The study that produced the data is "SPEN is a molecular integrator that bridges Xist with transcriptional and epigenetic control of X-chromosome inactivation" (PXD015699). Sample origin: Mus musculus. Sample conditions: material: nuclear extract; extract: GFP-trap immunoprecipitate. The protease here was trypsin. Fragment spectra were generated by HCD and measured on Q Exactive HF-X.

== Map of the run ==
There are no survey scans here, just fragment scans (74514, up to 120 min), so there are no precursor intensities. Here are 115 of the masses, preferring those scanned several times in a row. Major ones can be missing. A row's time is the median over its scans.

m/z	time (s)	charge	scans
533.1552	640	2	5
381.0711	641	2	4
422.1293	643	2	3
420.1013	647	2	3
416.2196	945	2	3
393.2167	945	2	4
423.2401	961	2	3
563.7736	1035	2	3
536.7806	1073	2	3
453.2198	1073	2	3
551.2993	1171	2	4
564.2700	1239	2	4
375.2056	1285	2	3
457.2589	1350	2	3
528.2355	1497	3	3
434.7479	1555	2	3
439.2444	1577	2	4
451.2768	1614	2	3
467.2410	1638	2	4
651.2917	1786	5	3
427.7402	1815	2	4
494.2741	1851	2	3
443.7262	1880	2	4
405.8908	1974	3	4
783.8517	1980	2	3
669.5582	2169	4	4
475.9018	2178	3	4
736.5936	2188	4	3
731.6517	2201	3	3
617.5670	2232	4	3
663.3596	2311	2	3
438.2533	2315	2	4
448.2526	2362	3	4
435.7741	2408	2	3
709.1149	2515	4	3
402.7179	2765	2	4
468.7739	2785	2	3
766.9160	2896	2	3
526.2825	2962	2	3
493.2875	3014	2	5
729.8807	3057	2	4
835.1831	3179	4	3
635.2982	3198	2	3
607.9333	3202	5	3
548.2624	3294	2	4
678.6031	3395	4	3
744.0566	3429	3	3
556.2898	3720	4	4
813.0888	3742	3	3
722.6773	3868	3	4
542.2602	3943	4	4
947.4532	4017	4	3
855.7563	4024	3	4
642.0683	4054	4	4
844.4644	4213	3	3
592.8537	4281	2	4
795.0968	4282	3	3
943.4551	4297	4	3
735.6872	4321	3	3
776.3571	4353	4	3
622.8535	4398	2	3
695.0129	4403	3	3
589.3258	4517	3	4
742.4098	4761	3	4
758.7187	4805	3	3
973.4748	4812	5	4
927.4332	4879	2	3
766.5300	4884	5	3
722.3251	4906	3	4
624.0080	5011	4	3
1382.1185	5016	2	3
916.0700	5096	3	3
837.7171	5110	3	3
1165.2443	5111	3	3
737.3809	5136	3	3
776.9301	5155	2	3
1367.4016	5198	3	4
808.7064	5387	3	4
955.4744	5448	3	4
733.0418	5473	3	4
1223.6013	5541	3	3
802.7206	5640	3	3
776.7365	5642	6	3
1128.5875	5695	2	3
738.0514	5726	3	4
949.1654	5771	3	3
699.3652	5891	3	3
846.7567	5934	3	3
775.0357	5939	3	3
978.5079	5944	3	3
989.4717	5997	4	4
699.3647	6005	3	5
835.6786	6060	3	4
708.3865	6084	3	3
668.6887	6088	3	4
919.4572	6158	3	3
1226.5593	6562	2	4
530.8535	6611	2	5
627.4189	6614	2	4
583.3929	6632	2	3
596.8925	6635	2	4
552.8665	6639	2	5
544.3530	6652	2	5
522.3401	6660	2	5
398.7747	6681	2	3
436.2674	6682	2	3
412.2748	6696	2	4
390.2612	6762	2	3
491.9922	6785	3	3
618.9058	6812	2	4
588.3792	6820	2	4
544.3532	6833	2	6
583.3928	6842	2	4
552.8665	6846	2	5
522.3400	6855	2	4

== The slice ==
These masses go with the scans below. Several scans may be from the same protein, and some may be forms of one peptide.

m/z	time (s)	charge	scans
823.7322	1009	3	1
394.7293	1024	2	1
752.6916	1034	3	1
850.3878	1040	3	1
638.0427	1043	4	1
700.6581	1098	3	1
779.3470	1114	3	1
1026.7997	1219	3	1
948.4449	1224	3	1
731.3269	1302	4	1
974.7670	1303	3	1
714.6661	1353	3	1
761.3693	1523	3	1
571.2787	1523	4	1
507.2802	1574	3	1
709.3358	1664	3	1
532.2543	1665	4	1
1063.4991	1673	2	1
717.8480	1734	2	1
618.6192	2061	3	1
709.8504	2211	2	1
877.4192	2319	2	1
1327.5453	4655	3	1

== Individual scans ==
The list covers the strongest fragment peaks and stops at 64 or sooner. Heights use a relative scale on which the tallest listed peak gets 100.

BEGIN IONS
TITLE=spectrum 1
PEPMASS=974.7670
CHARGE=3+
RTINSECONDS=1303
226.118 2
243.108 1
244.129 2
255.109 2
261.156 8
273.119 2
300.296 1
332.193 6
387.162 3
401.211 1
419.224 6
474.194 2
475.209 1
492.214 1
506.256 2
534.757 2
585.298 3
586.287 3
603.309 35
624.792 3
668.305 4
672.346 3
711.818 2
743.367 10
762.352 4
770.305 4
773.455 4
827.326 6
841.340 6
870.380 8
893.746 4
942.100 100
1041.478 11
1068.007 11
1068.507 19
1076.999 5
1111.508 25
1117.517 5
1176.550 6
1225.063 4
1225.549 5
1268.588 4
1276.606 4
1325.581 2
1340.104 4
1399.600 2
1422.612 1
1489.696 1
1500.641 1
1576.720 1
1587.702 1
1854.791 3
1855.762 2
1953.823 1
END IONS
Annotation: 942.100 is precursor-98^3; 603.309 is y6; 1111.508 is b22-98^2; 1068.507 is y10; 1041.478 is b20^2; 1068.007 is b21-18^2; 743.367 is y8-98; 261.156 is y2; 870.380 is b17^2; 419.224 is y4; 332.193 is y3; 827.326 is b8; 841.340 is y8; 1076.999 is b21^2; 770.305 is y7; 1268.588 is y24^2; 1276.606 is y25-98^2; 668.305 is b13^2; 1225.063 is y23^2; 762.352 is b15^2; 585.298 is y6-18; 624.792 is b12^2; 1854.791 is b18; 586.287 is y6-17; 387.162 is b4; 711.818 is b14^2; 474.194 is b5; 534.757 is y10^2; 1325.581 is y25^2; 1399.600 is y13; 244.129 is y2-17; 255.109 is b3-18; 506.256 is y5; 273.119 is b3; 492.214 is b9^2; 243.108 is int(QN); 1489.696 is y15-98; 1953.823 is b19; 1587.702 is y15; 401.211 is y4-18; 1422.612 is b14; 1576.720 is y16-98; 1500.641 is y14
Proposed sequence: GSQNSSEHRPPASSTSEDVKAS[Phospho]PSSANK (confidence 0.99)

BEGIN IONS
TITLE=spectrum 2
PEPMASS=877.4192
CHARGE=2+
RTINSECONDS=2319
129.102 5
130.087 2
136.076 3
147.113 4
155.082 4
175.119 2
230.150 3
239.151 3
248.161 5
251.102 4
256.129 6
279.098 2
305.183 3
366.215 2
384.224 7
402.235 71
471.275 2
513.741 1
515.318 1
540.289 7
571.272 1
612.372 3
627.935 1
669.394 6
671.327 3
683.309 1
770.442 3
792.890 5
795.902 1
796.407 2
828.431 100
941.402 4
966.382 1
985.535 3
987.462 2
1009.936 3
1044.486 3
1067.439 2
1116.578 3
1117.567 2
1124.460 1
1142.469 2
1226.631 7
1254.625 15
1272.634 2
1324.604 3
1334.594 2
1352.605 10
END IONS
Annotation: 828.431 is precursor-98^2; 402.235 is y4; 1254.625 is b13-98; 1352.605 is b13; 540.289 is b5-98; 384.224 is y4-18; 256.129 is int(TGP); 669.394 is y7; 129.102 is y1-18; 248.161 is y2; 155.082 is int(GP); 147.113 is y1; 239.151 is b2-17; 671.327 is b6-98; 1324.604 is a13; 1116.578 is y12; 612.372 is y6; 985.535 is y11; 770.442 is y8; 230.150 is y2-18; 1044.486 is b11-98; 305.183 is y3; 1067.439 is b10-18; 1334.594 is b13-18; 130.087 is y1-17; 987.462 is b10-98; 1142.469 is b11; 966.382 is b9-18; 571.272 is b12-98^2; 515.318 is y5; 1124.460 is b11-18
Proposed sequence: VRTNS[Phospho]MGSATGPLPGTK (confidence 0.95)

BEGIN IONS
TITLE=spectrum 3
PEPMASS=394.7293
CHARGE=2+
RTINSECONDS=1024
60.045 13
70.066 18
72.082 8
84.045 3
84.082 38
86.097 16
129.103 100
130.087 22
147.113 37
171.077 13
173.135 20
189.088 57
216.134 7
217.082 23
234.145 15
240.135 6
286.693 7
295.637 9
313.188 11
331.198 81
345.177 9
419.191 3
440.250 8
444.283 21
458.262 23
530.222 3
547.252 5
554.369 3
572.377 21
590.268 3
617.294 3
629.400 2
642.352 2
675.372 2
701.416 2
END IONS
Annotation: 129.103 is y1-18; 331.198 is y3; 189.088 is a2; 84.082 is immonium K-17; 147.113 is y1; 217.082 is b2; 458.262 is b4; 130.087 is y1-17; 572.377 is y5; 444.283 is y4; 70.066 is immonium P; 86.097 is immonium L/I; 234.145 is y2; 60.045 is a1; 313.188 is y3-18; 345.177 is b3; 440.250 is b4-18; 286.693 is y5^2; 216.134 is y2-18; 554.369 is y5-18; 84.045 is immonium E-18; 642.352 is b6; 701.416 is y6
Proposed sequence: SEKIPSK (confidence 0.98)

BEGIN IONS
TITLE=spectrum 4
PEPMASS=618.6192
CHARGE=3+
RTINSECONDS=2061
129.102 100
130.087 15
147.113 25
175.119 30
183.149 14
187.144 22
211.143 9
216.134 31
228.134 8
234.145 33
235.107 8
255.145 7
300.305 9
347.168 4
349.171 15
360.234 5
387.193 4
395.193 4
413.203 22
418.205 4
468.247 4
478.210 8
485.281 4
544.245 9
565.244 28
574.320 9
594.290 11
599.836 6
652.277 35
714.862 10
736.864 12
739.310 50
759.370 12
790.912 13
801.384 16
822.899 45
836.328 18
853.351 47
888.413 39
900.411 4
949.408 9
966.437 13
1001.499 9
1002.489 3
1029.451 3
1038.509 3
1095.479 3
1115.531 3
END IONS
Annotation: 129.102 is y1-18; 739.310 is y7; 853.351 is y8; 888.413 is b8; 652.277 is y6; 234.145 is y2; 216.134 is b2; 565.244 is y5; 147.113 is y1; 413.203 is int(PLSD); 836.328 is y8-17; 130.087 is y1-17; 349.171 is y3; 183.149 is int(PL-28); 966.437 is y9; 759.370 is b7; 544.245 is int(PLSDM); 949.408 is y9-17; 211.143 is int(PL); 1001.499 is b9; 228.134 is int(LN); 478.210 is y4; 1095.479 is y10; 1115.531 is b10
Proposed sequence: SKPLSDMELNSSSEDSK (confidence 0.99)

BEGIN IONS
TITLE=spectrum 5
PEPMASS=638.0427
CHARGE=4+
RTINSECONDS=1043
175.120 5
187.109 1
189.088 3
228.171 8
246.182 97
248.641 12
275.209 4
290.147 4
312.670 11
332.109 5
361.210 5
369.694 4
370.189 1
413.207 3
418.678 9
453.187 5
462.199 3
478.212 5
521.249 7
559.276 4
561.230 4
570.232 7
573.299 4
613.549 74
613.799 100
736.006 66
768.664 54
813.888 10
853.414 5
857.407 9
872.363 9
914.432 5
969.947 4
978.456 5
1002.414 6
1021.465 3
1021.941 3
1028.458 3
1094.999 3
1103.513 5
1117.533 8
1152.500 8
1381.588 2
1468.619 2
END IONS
Annotation: 613.799 is precursor-98^4 M+1; 246.182 is y2; 613.549 is precursor-98^4; 768.664 is b21^3; 248.641 is b5-98^2; 312.670 is b6-98^2; 813.888 is y15^2; 857.407 is y16^2; 418.678 is b7^2; 1152.500 is b21^2; 1117.533 is y11; 228.171 is y2-18; 521.249 is b10-98^2; 570.232 is b10^2; 1103.513 is b21-98^2; 978.456 is y18^2; 361.210 is y3; 332.109 is int(SED); 478.212 is b12^3; 453.187 is b8-18^2; 914.432 is y17^2; 369.694 is b7-98^2; 559.276 is y11^2; 561.230 is b10-18^2; 969.947 is y18-17^2; 1094.999 is b20^2; 462.199 is b8^2; 1021.941 is b19-17^2; 1021.465 is b19-18^2; 413.207 is b8-98^2; 189.088 is int(ST)
Proposed sequence: GRRGS[Phospho]QNSSEHRPPASSTSEDVK (confidence 0.85)

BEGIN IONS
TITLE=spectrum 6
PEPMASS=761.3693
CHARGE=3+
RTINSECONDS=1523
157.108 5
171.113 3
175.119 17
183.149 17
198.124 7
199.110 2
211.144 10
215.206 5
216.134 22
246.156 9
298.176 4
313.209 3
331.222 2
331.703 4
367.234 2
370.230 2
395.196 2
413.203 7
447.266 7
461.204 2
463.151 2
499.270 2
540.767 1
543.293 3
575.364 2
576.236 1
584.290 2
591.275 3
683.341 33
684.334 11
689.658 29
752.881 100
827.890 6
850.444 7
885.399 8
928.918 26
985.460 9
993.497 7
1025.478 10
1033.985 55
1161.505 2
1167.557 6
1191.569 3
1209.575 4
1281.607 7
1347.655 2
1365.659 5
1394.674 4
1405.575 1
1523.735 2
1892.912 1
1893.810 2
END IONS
Relative to scan 4, the neutral mass is about 428.25 Da heavier. Recurring here: scan 4's b2. Shifted by that mass: scan 4's y1 to 575.364 (y5 here), y5 to 993.497 (y9 here), y7 to 1167.557 (y11 here), y8 to 1281.607 (y12 here), y9 to 1394.674 (y13 here).
Annotation: 1033.985 is y19^2; 689.658 is y19^3; 928.918 is y17^2; 216.134 is b2; 183.149 is int(PL-28); 175.119 is y1; 211.144 is int(PL); 1025.478 is y19-17^2; 985.460 is y18^2; 885.399 is y16^2; 413.203 is int(PLSD); 447.266 is y4; 993.497 is y9; 1281.607 is y12; 198.124 is b2-18; 827.890 is y15^2; 1167.557 is y11; 157.108 is y1-18; 1394.674 is y13; 298.176 is int(PLS); 331.703 is y6^2; 463.151 is int(SDME); 584.290 is y11^2; 199.110 is b2-17; 1523.735 is y14; 575.364 is y5; 540.767 is y10^2
Proposed sequence: SKPLSDMELNSSSEDSKGSKR (confidence 0.99)

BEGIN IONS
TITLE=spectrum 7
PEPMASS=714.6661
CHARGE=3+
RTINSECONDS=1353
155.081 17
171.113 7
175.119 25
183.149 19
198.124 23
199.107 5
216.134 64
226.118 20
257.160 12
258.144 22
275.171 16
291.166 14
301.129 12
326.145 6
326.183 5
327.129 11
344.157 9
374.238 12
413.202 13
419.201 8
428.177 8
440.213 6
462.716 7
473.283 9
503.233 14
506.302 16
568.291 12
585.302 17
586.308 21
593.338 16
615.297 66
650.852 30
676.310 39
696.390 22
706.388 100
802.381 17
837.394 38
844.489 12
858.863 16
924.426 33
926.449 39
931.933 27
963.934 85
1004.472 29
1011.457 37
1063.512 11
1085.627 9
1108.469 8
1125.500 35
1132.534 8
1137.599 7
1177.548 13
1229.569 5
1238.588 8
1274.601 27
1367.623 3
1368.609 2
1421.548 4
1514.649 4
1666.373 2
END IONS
Against scan 6, the neutral mass is about 140.11 Da lighter. Shared peaks include that scan's b2. Moved by the same mass, divided by the ion's charge: scan 6's y17^2 to 858.863 (y16^2 here), y19^2 to 963.934 (y18^2 here).
Annotation: 963.934 is y18^2; 216.134 is b2; 837.394 is y8; 1011.457 is y10; 1125.500 is y11; 924.426 is y9; 931.933 is y18-64^2; 198.124 is b2-18; 858.863 is y16^2; 291.166 is y3; 413.202 is int(PLSD); 1108.469 is y11-17; 419.201 is y8^2; 1238.588 is y12; 462.716 is y9^2; 199.107 is b2-17; 1514.649 is y14; 1367.623 is y13
Proposed sequence: SKPLSDM[Oxidation]ELNSSSEDSKGSK (confidence 0.99)
Likely also present: GPPNHHLGPMSER, charge 2, m/z 714.84; its peaks: 155.081 is b2; 175.119 is y1; 503.233 is b5; 676.310 is y6; 926.449 is y8; 1063.512 is y9; 1177.548 is y10; 1274.601 is y11

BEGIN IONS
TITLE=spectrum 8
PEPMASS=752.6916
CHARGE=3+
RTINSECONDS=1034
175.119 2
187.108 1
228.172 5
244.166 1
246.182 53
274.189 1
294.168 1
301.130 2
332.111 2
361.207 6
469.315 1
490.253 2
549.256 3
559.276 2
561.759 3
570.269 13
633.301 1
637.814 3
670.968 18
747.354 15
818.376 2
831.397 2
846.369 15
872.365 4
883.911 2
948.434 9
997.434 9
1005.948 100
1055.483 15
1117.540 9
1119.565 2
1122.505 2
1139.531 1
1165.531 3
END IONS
Compared with scan 5, this peptide measures about 293.09 Da lighter. Recurring here: that scan's y2, y3, y11 and y11^2. Moved by the same mass, divided by the ion's charge: that scan's b20^2 to 948.434 (b18^2 here), b21^2 to 1005.948 (b19^2 here).
Annotation: 1005.948 is b19^2; 246.182 is y2; 1055.483 is b20^2; 747.354 is y7-18; 846.369 is b8; 570.269 is b10^2; 1117.540 is y11; 997.434 is b19-17^2; 948.434 is b18^2; 361.207 is y3; 228.172 is y2-18; 561.759 is b10-17^2; 1122.505 is b10-17; 818.376 is a8; 883.911 is b17^2; 831.397 is b16-18^2; 559.276 is y11^2; 332.111 is int(SED); 490.253 is y4; 1139.531 is b10; 294.168 is int(HR)
Proposed sequence: RGSQNSSEHRPPASSTSEDVK (confidence 0.90)

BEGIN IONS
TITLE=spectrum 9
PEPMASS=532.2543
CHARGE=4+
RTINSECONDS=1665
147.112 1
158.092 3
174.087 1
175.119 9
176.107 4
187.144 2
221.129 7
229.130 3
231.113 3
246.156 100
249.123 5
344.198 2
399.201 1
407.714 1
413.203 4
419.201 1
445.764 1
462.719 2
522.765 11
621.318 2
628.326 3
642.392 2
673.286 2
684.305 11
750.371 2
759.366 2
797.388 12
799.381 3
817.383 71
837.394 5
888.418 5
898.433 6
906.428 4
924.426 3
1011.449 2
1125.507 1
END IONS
Against scan 7, this peptide measures about 15.99 Da lighter. The peaks in common include that scan's y8, y8^2, y9, y9^2, y10 and y11.
Annotation: 684.305 is y13^2; 837.394 is y8; 888.418 is b8; 906.428 is y9-18; 628.326 is b6; 924.426 is y9; 621.318 is y6; 1011.449 is y10; 750.371 is y7; 462.719 is y9^2; 759.366 is b7; 419.201 is y8^2; 147.112 is y1; 1125.507 is y11
Proposed sequence: SKPLSDMELNSSSEDSKGSK (confidence 0.90)

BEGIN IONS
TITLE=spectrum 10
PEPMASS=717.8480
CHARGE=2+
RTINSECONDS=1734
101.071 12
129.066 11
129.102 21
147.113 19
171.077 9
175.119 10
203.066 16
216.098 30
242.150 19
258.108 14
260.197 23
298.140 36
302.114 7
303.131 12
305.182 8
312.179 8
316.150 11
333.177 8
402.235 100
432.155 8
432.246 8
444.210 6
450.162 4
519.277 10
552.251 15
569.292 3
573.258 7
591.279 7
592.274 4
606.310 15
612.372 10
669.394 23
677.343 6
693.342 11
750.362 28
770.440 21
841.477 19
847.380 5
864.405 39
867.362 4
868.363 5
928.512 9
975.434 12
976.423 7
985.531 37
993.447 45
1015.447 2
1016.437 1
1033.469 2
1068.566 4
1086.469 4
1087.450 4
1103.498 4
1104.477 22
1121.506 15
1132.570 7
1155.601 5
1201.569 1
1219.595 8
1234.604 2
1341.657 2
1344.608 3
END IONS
Relative to scan 2, the neutral mass is about 319.14 Da lighter. Shared peaks include that scan's y1, y3, y4, y6, y7, y8 and y11. Moved by the same mass: that scan's b13 to 1033.469 (b11 here).
Annotation: 402.235 is y4; 985.531 is y11; 216.098 is b2; 669.394 is y7; 770.440 is y8; 129.102 is y1-18; 841.477 is y9; 147.113 is y1; 303.131 is b3; 612.372 is y6; 928.512 is y10; 305.182 is y3; 1219.595 is y13; 432.155 is b4-18; 1132.570 is y12; 1155.601 is y13-64; 450.162 is b4; 1068.566 is y12-64; 1015.447 is b11-18; 1033.469 is b11; 1016.437 is b11-17
Proposed sequence: TNSM[Oxidation]GSATGPLPGTK (confidence 0.99)
Likely also present: DSLQENGSSSGDLK, charge 2, m/z 718.83; its peaks: 203.066 is b2; 260.197 is y2; 316.150 is b3; 432.246 is y4; 444.210 is b4; 519.277 is y5; 606.310 is y6; 693.342 is y7; 750.362 is y8; 864.405 is y9; 993.447 is y10; 1121.506 is y11

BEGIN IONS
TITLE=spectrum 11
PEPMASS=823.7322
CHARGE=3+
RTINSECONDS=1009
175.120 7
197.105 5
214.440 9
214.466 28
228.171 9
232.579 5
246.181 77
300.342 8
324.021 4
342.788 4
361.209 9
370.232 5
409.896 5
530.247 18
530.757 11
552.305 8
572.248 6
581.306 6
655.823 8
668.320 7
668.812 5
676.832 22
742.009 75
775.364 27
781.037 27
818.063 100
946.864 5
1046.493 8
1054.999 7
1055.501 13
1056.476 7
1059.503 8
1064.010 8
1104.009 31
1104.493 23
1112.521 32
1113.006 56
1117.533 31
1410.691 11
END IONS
Against scan 5, this peptide measures about 79.97 Da lighter. Recurring here: that scan's y2, y3 and y11. Shifted by that mass, divided by the ion's charge: that scan's b10^2 to 530.247, b20^2 to 1054.999, b21^2 to 1112.521.
Annotation: 818.063 is precursor-17^3; 246.181 is y2; 1112.521 is b21^2; 1117.533 is y11; 1104.009 is b21-17^2; 676.832 is b12^2; 530.247 is b10^2; 1055.501 is b20^2 M+1; 1410.691 is y13; 361.209 is y3; 228.171 is y2-18; 1059.503 is b10; 1046.493 is b20-17^2; 1054.999 is b20^2; 668.320 is b12-17^2; 370.232 is b3; 197.105 is b2-17
Proposed sequence: GRRGSQNSSEHRPPASSTSEDVK (confidence 0.60)

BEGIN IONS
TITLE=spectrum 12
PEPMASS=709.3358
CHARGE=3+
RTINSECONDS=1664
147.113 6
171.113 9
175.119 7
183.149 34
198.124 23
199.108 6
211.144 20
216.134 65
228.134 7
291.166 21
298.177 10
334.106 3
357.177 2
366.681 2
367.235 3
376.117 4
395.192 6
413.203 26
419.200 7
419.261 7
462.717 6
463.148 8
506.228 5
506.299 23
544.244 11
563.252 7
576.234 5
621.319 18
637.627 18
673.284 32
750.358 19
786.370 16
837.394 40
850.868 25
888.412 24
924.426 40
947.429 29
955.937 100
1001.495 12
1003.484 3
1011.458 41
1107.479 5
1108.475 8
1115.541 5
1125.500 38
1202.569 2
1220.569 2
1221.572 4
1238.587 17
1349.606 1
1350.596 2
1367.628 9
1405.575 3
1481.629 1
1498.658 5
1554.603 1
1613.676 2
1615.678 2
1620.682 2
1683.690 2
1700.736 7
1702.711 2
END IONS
Same neutral mass as scan 9, in a different charge state and at about the same time. The peaks in common include scan 9's y6, y7, y8, y8^2, y9, y9^2, y10 and y11.
Annotation: 955.937 is y18^2; 216.134 is b2; 1011.458 is y10; 837.394 is y8; 924.426 is y9; 1125.500 is y11; 183.149 is int(PL-28); 673.284 is int(PLSDME); 947.429 is y18-17^2; 413.203 is int(PLSD); 850.868 is y16^2; 888.412 is b8; 198.124 is b2-18; 506.299 is y5; 291.166 is y3; 211.144 is int(PL); 750.358 is y7; 621.319 is y6; 637.627 is y18^3; 1238.587 is y12; 1001.495 is b9; 544.244 is int(PLSDM); 298.177 is int(PLS); 1367.628 is y13; 1108.475 is y11-17; 463.148 is int(SDME); 563.252 is y11^2; 419.200 is y8^2; 419.261 is y4; 228.134 is int(LN); 1700.736 is y16; 199.108 is b2-17; 462.717 is y9^2; 147.113 is y1; 1115.541 is b10; 506.228 is y10^2; 1107.479 is y11-18; 1498.658 is y14; 376.117 is int(DME); 334.106 is int(SDM); 1350.596 is y13-17; 1220.569 is y12-18; 1202.569 is b11; 357.177 is int(ELN); 366.681 is y7-18^2; 1683.690 is y16-17; 1349.606 is y13-18; 1481.629 is y14-17
Proposed sequence: SKPLSDMELNSSSEDSKGSK (confidence 0.99)

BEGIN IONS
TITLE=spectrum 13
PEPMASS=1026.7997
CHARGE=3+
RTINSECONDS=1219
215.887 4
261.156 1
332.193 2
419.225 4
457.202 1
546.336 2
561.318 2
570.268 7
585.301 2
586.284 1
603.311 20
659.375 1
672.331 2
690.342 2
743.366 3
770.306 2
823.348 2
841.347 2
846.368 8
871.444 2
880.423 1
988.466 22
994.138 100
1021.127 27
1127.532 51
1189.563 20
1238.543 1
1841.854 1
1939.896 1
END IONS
Compared with scan 1, the neutral mass is about 156.10 Da heavier. Recurring here: that scan's y2, y3, y4, y6, y7 and y8. Shifted by that mass, divided by the ion's charge: scan 1's b9^2 to 570.268 (b10^2 here).
Annotation: 994.138 is precursor-98^3; 1021.127 is precursor-17^3; 603.311 is y6; 1189.563 is b23-98^2; 846.368 is b8; 570.268 is b10^2; 419.225 is y4; 743.366 is y8-98; 770.306 is y7; 841.347 is y8; 585.301 is y6-18; 672.331 is y7-98; 332.193 is y3; 1238.543 is b23^2; 261.156 is y2; 586.284 is y6-17; 457.202 is int(PSSAN)
Proposed sequence: RGSQNSSEHRPPASSTSEDVKAS[Phospho]PSSANK (confidence 0.85)

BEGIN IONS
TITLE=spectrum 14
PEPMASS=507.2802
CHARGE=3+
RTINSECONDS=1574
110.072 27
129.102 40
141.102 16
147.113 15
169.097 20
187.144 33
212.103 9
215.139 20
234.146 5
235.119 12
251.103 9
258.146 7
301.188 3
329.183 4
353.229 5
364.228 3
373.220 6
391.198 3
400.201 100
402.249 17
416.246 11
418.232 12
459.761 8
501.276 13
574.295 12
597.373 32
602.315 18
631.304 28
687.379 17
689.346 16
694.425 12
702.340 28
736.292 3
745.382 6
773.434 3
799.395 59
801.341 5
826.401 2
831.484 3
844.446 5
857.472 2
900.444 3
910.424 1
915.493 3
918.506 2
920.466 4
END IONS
Annotation: 129.102 is y1-18; 597.373 is b5; 110.072 is immonium H; 602.315 is y6; 689.346 is y7; 147.113 is y1; 501.276 is precursor-18^3; 694.425 is b6; 418.232 is y4; 416.246 is b7^2; 459.761 is b8^2; 234.146 is y2; 831.484 is b7; 918.506 is b8; 826.401 is y8
Proposed sequence: VRLVEPHSPSPSSK (confidence 0.99)
Likely also present: ITPAEETPR, charge 2, m/z 507.27; its peaks: 215.139 is b2; 373.220 is y3; 631.304 is y5; 702.340 is y6; 799.395 is y7; 900.444 is y8

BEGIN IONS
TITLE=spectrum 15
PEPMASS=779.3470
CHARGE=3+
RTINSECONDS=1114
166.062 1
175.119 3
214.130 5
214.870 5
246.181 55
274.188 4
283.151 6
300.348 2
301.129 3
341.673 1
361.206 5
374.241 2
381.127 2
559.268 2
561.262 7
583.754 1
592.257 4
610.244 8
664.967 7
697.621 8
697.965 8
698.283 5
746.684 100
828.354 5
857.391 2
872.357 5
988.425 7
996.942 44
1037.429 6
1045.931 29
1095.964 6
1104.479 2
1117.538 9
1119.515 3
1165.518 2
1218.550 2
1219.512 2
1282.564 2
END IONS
Against scan 8, the neutral mass is about 79.97 Da heavier. Shared peaks include that scan's y2, y3, y11 and y11^2. Moved by the same mass, divided by the ion's charge: that scan's b10 to 1219.512, b10^2 to 610.244, b18^2 to 988.425, b19^2 to 1045.931.
Annotation: 746.684 is precursor-98^3; 246.181 is y2; 996.942 is b19-98^2; 1045.931 is b19^2; 1117.538 is y11; 610.244 is b10^2; 561.262 is b10-98^2; 988.425 is b18^2; 1037.429 is b19-17^2; 283.151 is b3-98; 214.130 is b2; 828.354 is b8-98; 361.206 is y3; 559.268 is y11^2; 381.127 is b3; 857.391 is y16^2; 1219.512 is b10; 1218.550 is b11-98
Proposed sequence: RGS[Phospho]QNSSEHRPPASSTSEDVK (confidence 0.85)

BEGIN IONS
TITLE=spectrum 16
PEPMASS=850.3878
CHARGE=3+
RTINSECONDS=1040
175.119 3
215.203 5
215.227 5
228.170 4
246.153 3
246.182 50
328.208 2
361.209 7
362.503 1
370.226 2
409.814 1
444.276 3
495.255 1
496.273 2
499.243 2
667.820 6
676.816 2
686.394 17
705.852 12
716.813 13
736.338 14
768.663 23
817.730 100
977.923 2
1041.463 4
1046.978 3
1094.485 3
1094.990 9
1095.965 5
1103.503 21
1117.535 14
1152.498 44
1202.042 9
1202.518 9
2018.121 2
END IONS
The same neutral mass as scan 5, in a different charge state and at about the same time. The peaks in common include scan 5's b20^2, b21^2, y2, y3 and y11.
Annotation: 817.730 is precursor-98^3; 246.182 is y2; 1152.498 is b21^2; 1103.503 is b21-98^2; 1117.535 is y11; 716.813 is b12^2; 705.852 is y13^2; 1202.042 is b22^2; 1094.990 is b20^2; 361.209 is y3; 667.820 is b12-98^2; 1041.463 is b10-98; 228.170 is y2-18; 496.273 is b5-98; 977.923 is b18-18^2; 370.226 is b3
Proposed sequence: GRRGS[Phospho]QNSSEHRPPASSTSEDVK (confidence 0.50) / GRRGSQNS[Phospho]SEHRPPASSTSEDVK (confidence 0.20) / GRRGSQNSS[Phospho]EHRPPASSTSEDVK (confidence 0.15)

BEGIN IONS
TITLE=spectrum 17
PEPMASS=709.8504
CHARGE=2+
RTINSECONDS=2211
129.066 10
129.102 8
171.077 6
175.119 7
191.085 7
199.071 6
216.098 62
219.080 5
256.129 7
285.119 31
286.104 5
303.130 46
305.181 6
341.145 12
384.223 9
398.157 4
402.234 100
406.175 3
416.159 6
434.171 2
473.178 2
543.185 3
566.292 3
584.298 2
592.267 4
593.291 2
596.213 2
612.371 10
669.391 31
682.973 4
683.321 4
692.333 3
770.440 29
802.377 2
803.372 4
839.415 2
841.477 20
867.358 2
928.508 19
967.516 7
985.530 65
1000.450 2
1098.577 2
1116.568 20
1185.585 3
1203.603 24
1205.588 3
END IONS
Compared with scan 10, this peptide measures about 16.00 Da lighter. Recurring here: scan 10's y3, y4, y6, y7, y8, y9, y10 and y11. Moved by the same mass: that scan's b4 to 434.171, y12 to 1116.568, y13 to 1203.603.
Annotation: 402.234 is y4; 985.530 is y11; 216.098 is b2; 303.130 is b3; 285.119 is b3-18; 669.391 is y7; 770.440 is y8; 1203.603 is y13; 1116.568 is y12; 841.477 is y9; 928.508 is y10; 612.371 is y6; 384.223 is y4-18; 129.102 is y1-18; 191.085 is int(SM-28); 967.516 is y11-18; 256.129 is int(TGP); 199.071 is b2-17; 416.159 is b4-18; 305.181 is y3; 219.080 is int(SM); 286.104 is b3-17; 1185.585 is y13-18; 406.175 is a4; 434.171 is b4; 473.178 is b5-18
Proposed sequence: TNSMGSATGPLPGTK (confidence 0.99)

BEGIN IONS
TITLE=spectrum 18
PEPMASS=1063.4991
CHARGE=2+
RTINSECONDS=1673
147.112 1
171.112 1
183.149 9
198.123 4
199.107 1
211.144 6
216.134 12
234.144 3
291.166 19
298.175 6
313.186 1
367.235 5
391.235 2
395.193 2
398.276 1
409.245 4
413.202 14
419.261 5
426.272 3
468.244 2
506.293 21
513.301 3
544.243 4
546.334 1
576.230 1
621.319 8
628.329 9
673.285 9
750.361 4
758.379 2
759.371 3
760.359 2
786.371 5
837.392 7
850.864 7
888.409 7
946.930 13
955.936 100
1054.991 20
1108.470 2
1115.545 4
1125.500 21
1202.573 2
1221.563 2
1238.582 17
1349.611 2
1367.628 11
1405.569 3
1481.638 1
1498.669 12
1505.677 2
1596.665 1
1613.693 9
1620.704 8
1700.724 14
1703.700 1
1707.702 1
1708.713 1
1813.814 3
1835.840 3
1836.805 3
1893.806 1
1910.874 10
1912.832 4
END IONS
Same neutral mass as scan 12, in a different charge state and at about the same time. Shared peaks include that scan's y8, y11, y12, y13, y14, y16, y16^2 and y18^2.
Annotation: 955.936 is y18^2; 506.293 is y5; 1125.500 is y11; 1054.991 is precursor-17^2; 291.166 is y3; 1238.582 is y12; 413.202 is int(PLSD); 1700.724 is y16; 946.930 is b18^2; 1498.669 is y14; 216.134 is b2; 1367.628 is y13; 1910.874 is y18; 673.285 is int(PLSDME); 183.149 is int(PL-28); 1613.693 is y15; 628.329 is b6; 621.319 is y6; 1620.704 is b15; 888.409 is b8; 837.392 is y8; 850.864 is y16^2; 211.144 is int(PL); 298.175 is int(PLS); 419.261 is y4; 544.243 is int(PLSDM); 198.123 is b2-18; 1115.545 is b10; 409.245 is b4-17; 750.361 is y7; 1813.814 is y17; 759.371 is b7; 426.272 is b4; 1835.840 is b17; 513.301 is b5; 234.144 is y2; 1108.470 is y11-17; 1202.573 is b11; 1349.611 is y13-18; 1221.563 is y12-17; 1505.677 is b14; 147.112 is y1; 398.276 is a4; 313.186 is b3; 199.107 is b2-17; 1481.638 is y14-17; 1596.665 is y15-17
Proposed sequence: SKPLSDMELNSSSEDSKGSK (confidence 0.99)

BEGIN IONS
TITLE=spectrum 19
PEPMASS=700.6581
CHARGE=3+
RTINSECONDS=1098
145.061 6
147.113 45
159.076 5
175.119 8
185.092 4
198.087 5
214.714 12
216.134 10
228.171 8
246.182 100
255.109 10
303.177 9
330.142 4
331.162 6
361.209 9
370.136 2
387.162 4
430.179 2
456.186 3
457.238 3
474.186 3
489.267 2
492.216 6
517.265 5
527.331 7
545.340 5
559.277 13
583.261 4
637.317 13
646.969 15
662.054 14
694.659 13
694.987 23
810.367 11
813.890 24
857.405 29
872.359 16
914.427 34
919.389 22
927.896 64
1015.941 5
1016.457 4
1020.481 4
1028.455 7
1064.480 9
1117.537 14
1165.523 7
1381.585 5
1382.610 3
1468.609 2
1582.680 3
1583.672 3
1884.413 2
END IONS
Compared with scan 8, this peptide measures about 156.10 Da lighter. Recurring here: that scan's y2, y3, y11 and y11^2. Shifted by that mass, divided by the ion's charge: that scan's b10^2 to 492.216 (b9^2 here), b19^2 to 927.896 (b18^2 here).
Annotation: 246.182 is y2; 927.896 is b18^2; 147.113 is y1; 914.427 is y17^2; 857.405 is y16^2; 813.890 is y15^2; 694.987 is precursor-17^3; 919.389 is b18-17^2; 1117.537 is y11; 694.659 is precursor-18^3; 559.277 is y11^2; 637.317 is y12^2; 255.109 is b3-18; 361.209 is y3; 228.171 is y2-18; 145.061 is b2; 492.216 is b9^2; 159.076 is int(AS); 387.162 is b4; 330.142 is int(SQN); 1020.481 is y10; 456.186 is b5-18; 370.136 is b4-17
Proposed sequence: GSQNSSEHRPPASSTSEDVK (confidence 0.99)

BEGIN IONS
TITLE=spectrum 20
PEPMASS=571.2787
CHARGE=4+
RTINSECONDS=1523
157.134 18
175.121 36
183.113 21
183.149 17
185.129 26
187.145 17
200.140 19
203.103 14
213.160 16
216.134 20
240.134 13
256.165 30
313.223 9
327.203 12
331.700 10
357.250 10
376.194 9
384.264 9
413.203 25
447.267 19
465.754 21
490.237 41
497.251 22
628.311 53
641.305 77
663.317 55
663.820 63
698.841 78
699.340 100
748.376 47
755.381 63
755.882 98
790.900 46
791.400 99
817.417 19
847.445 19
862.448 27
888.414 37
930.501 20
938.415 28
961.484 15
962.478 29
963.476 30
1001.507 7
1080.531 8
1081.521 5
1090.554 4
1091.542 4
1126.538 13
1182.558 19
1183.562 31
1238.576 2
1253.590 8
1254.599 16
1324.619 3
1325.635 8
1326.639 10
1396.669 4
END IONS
The same neutral mass as scan 6, at another charge and at about the same time. The peaks in common include scan 6's b2, y1, y4 and y6^2.
Annotation: 641.305 is y12^2; 888.414 is b8; 175.121 is y1; 938.415 is b18-17^2; 497.251 is y9^2; 216.134 is b2; 447.267 is y4; 331.700 is y6^2; 1080.531 is y10; 1001.507 is b9
Proposed sequence: SKPLSDMELNSSSEDSKGSKR (confidence 0.90)

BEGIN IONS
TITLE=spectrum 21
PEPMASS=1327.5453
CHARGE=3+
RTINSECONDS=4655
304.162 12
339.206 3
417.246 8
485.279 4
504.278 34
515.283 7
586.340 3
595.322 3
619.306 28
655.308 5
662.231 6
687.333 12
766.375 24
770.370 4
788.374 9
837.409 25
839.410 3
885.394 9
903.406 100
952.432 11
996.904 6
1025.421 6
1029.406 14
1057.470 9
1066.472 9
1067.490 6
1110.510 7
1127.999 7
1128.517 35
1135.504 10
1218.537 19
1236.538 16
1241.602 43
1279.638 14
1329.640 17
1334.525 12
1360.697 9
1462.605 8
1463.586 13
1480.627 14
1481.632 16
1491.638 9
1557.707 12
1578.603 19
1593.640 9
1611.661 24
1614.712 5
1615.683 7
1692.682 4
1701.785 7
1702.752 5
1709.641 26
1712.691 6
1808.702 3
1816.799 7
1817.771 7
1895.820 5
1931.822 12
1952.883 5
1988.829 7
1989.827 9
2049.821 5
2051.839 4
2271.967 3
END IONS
Annotation: 903.406 is b9; 1241.602 is b13; 1128.517 is b12; 504.278 is y4; 619.306 is y5; 1709.641 is y14; 837.409 is y7; 766.375 is y6; 1611.661 is y14-98; 1578.603 is y13; 1481.632 is y13-98 M+1; 1236.538 is y11-98; 1480.627 is y13-98; 1463.586 is y12; 304.162 is y2; 687.333 is b7; 1931.822 is b20; 1557.707 is b16; 1334.525 is y11; 952.432 is y8; 1135.504 is y10-98; 788.374 is b8; 1989.827 is b21 M+1; 885.394 is b9-18; 1057.470 is b11; 1066.472 is y9; 417.246 is y3; 1816.799 is b19; 1701.785 is b18; 1988.829 is b21; 515.283 is b5; 1127.999 is b24-17^2; 1110.510 is b12-18; 1025.421 is y18^2; 996.904 is y17^2; 2049.821 is y18; 1614.712 is b17; 770.370 is b8-18; 2271.967 is b24; 1808.702 is y15; 339.206 is int(PGAL)
Proposed sequence: KLSGEGDTDPGALSNDGSDDGPSVMDETS[Phospho]NDAFDSLER (confidence 0.95)

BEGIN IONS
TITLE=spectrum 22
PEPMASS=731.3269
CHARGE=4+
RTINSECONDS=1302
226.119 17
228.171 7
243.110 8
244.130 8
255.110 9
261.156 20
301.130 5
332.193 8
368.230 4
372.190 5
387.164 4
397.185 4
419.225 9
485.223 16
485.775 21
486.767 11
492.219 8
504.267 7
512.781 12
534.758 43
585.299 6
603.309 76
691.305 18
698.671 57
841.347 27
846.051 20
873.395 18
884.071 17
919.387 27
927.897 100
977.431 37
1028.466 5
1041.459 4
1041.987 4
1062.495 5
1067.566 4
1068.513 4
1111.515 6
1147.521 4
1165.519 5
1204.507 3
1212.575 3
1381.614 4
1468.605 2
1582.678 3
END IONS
Same neutral mass as scan 1, at another charge and at about the same time. Shared peaks include that scan's b9^2, y2, y3, y4, y6, y8, y10 and y10^2.
Annotation: 927.897 is b18^2; 603.309 is y6; 534.758 is y10^2; 977.431 is b19^2; 919.387 is b18-17^2; 841.347 is y8; 485.775 is y10-98^2; 846.051 is y24^3; 261.156 is y2; 691.305 is y13-18^2; 884.071 is y25^3; 485.223 is y9^2; 419.225 is y4; 255.110 is b3-18; 332.193 is y3; 243.110 is int(QN); 492.219 is b9^2; 244.130 is y2-17; 228.171 is int(VK); 1111.515 is b22-98^2; 585.299 is y6-18; 1165.519 is y11-18; 372.190 is y8-98^2; 387.164 is b4; 1068.513 is y10; 1381.614 is y13-18
Proposed sequence: GSQNSSEHRPPASSTSEDVKAS[Phospho]PSSANK (confidence 0.90)

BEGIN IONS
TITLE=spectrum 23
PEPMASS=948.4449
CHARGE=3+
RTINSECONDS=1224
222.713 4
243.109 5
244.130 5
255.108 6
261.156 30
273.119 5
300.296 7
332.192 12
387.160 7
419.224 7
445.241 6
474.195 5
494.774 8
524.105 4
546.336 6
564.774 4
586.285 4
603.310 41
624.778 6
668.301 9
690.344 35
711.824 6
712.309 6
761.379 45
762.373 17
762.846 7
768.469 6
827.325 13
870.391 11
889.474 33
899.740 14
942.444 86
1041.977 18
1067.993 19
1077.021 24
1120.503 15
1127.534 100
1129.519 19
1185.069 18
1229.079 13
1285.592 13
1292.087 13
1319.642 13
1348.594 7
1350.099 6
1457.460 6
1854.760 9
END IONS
Annotation: 942.444 is precursor-17^3; 761.379 is y8; 603.310 is y6; 690.344 is y7; 889.474 is y9; 261.156 is y2; 1077.021 is y21^2; 1067.993 is b21-18^2; 1185.069 is y23^2; 1120.503 is b22^2; 827.325 is b8; 1319.642 is y13; 1285.592 is y25^2; 332.192 is y3; 870.391 is b17^2; 668.301 is b13^2; 1854.760 is b18; 494.774 is y10^2; 419.224 is y4; 1348.594 is b27^2; 387.160 is b4; 445.241 is y9^2; 255.108 is b3-18; 711.824 is b14^2; 624.778 is b12^2; 243.109 is int(QN); 244.130 is y2-17; 474.195 is b5; 273.119 is b3; 586.285 is y6-17
Proposed sequence: GSQNSSEHRPPASSTSEDVKASPSSANK via the M+1 peak (confidence 0.99)

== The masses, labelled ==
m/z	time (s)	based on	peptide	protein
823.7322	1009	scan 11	GRRGSQNSSEHRPPASSTSEDVK (uncertain)	Znf609, if the peptide is right
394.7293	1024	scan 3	SEKIPSK	Znf609 (or a close relative)
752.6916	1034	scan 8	RGSQNSSEHRPPASSTSEDVK	Znf609
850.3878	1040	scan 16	GRRGS[Phospho]QNSSEHRPPASSTSEDVK (site uncertain)	Znf609
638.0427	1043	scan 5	GRRGS[Phospho]QNSSEHRPPASSTSEDVK	Znf609
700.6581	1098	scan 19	GSQNSSEHRPPASSTSEDVK	Znf609
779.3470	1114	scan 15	RGS[Phospho]QNSSEHRPPASSTSEDVK	Znf609
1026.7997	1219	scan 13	RGSQNSSEHRPPASSTSEDVKAS[Phospho]PSSANK	Znf609
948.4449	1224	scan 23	GSQNSSEHRPPASSTSEDVKASPSSANK via the M+1 peak	Znf609
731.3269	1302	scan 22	GSQNSSEHRPPASSTSEDVKAS[Phospho]PSSANK	Znf609
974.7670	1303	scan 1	GSQNSSEHRPPASSTSEDVKAS[Phospho]PSSANK	Znf609
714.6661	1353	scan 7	SKPLSDM[Oxidation]ELNSSSEDSKGSK	Znf609
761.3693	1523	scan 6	SKPLSDMELNSSSEDSKGSKR	Znf609
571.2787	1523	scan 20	SKPLSDMELNSSSEDSKGSKR	Znf609
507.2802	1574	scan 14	VRLVEPHSPSPSSK	Znf609
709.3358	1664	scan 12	SKPLSDMELNSSSEDSKGSK	Znf609
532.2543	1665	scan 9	SKPLSDMELNSSSEDSKGSK	Znf609
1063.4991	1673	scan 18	SKPLSDMELNSSSEDSKGSK	Znf609
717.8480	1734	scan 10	TNSM[Oxidation]GSATGPLPGTK	Znf609
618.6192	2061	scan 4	SKPLSDMELNSSSEDSK	Znf609
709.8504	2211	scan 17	TNSMGSATGPLPGTK	Znf609
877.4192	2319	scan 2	VRTNS[Phospho]MGSATGPLPGTK	Znf609
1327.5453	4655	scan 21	KLSGEGDTDPGALSNDGSDDGPSVMDETS[Phospho]NDAFDSLER	Znf609

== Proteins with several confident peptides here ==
- Scans 1, 2, 3, 4, 5, 6, 7, 8, 9, 10, 12, 13, 14, 15, 16, 17, 18, 19, 20, 21, 22 and 23: 13 peptides of Zinc finger protein 609 (Znf609, Q8BZ47). These scans cover residues 409-439, 442-479, 568-581, 591-628 and 644-650 of its 1413 residues. 1 of the peptides could also come from a close relative. Scan 11 may belong here too.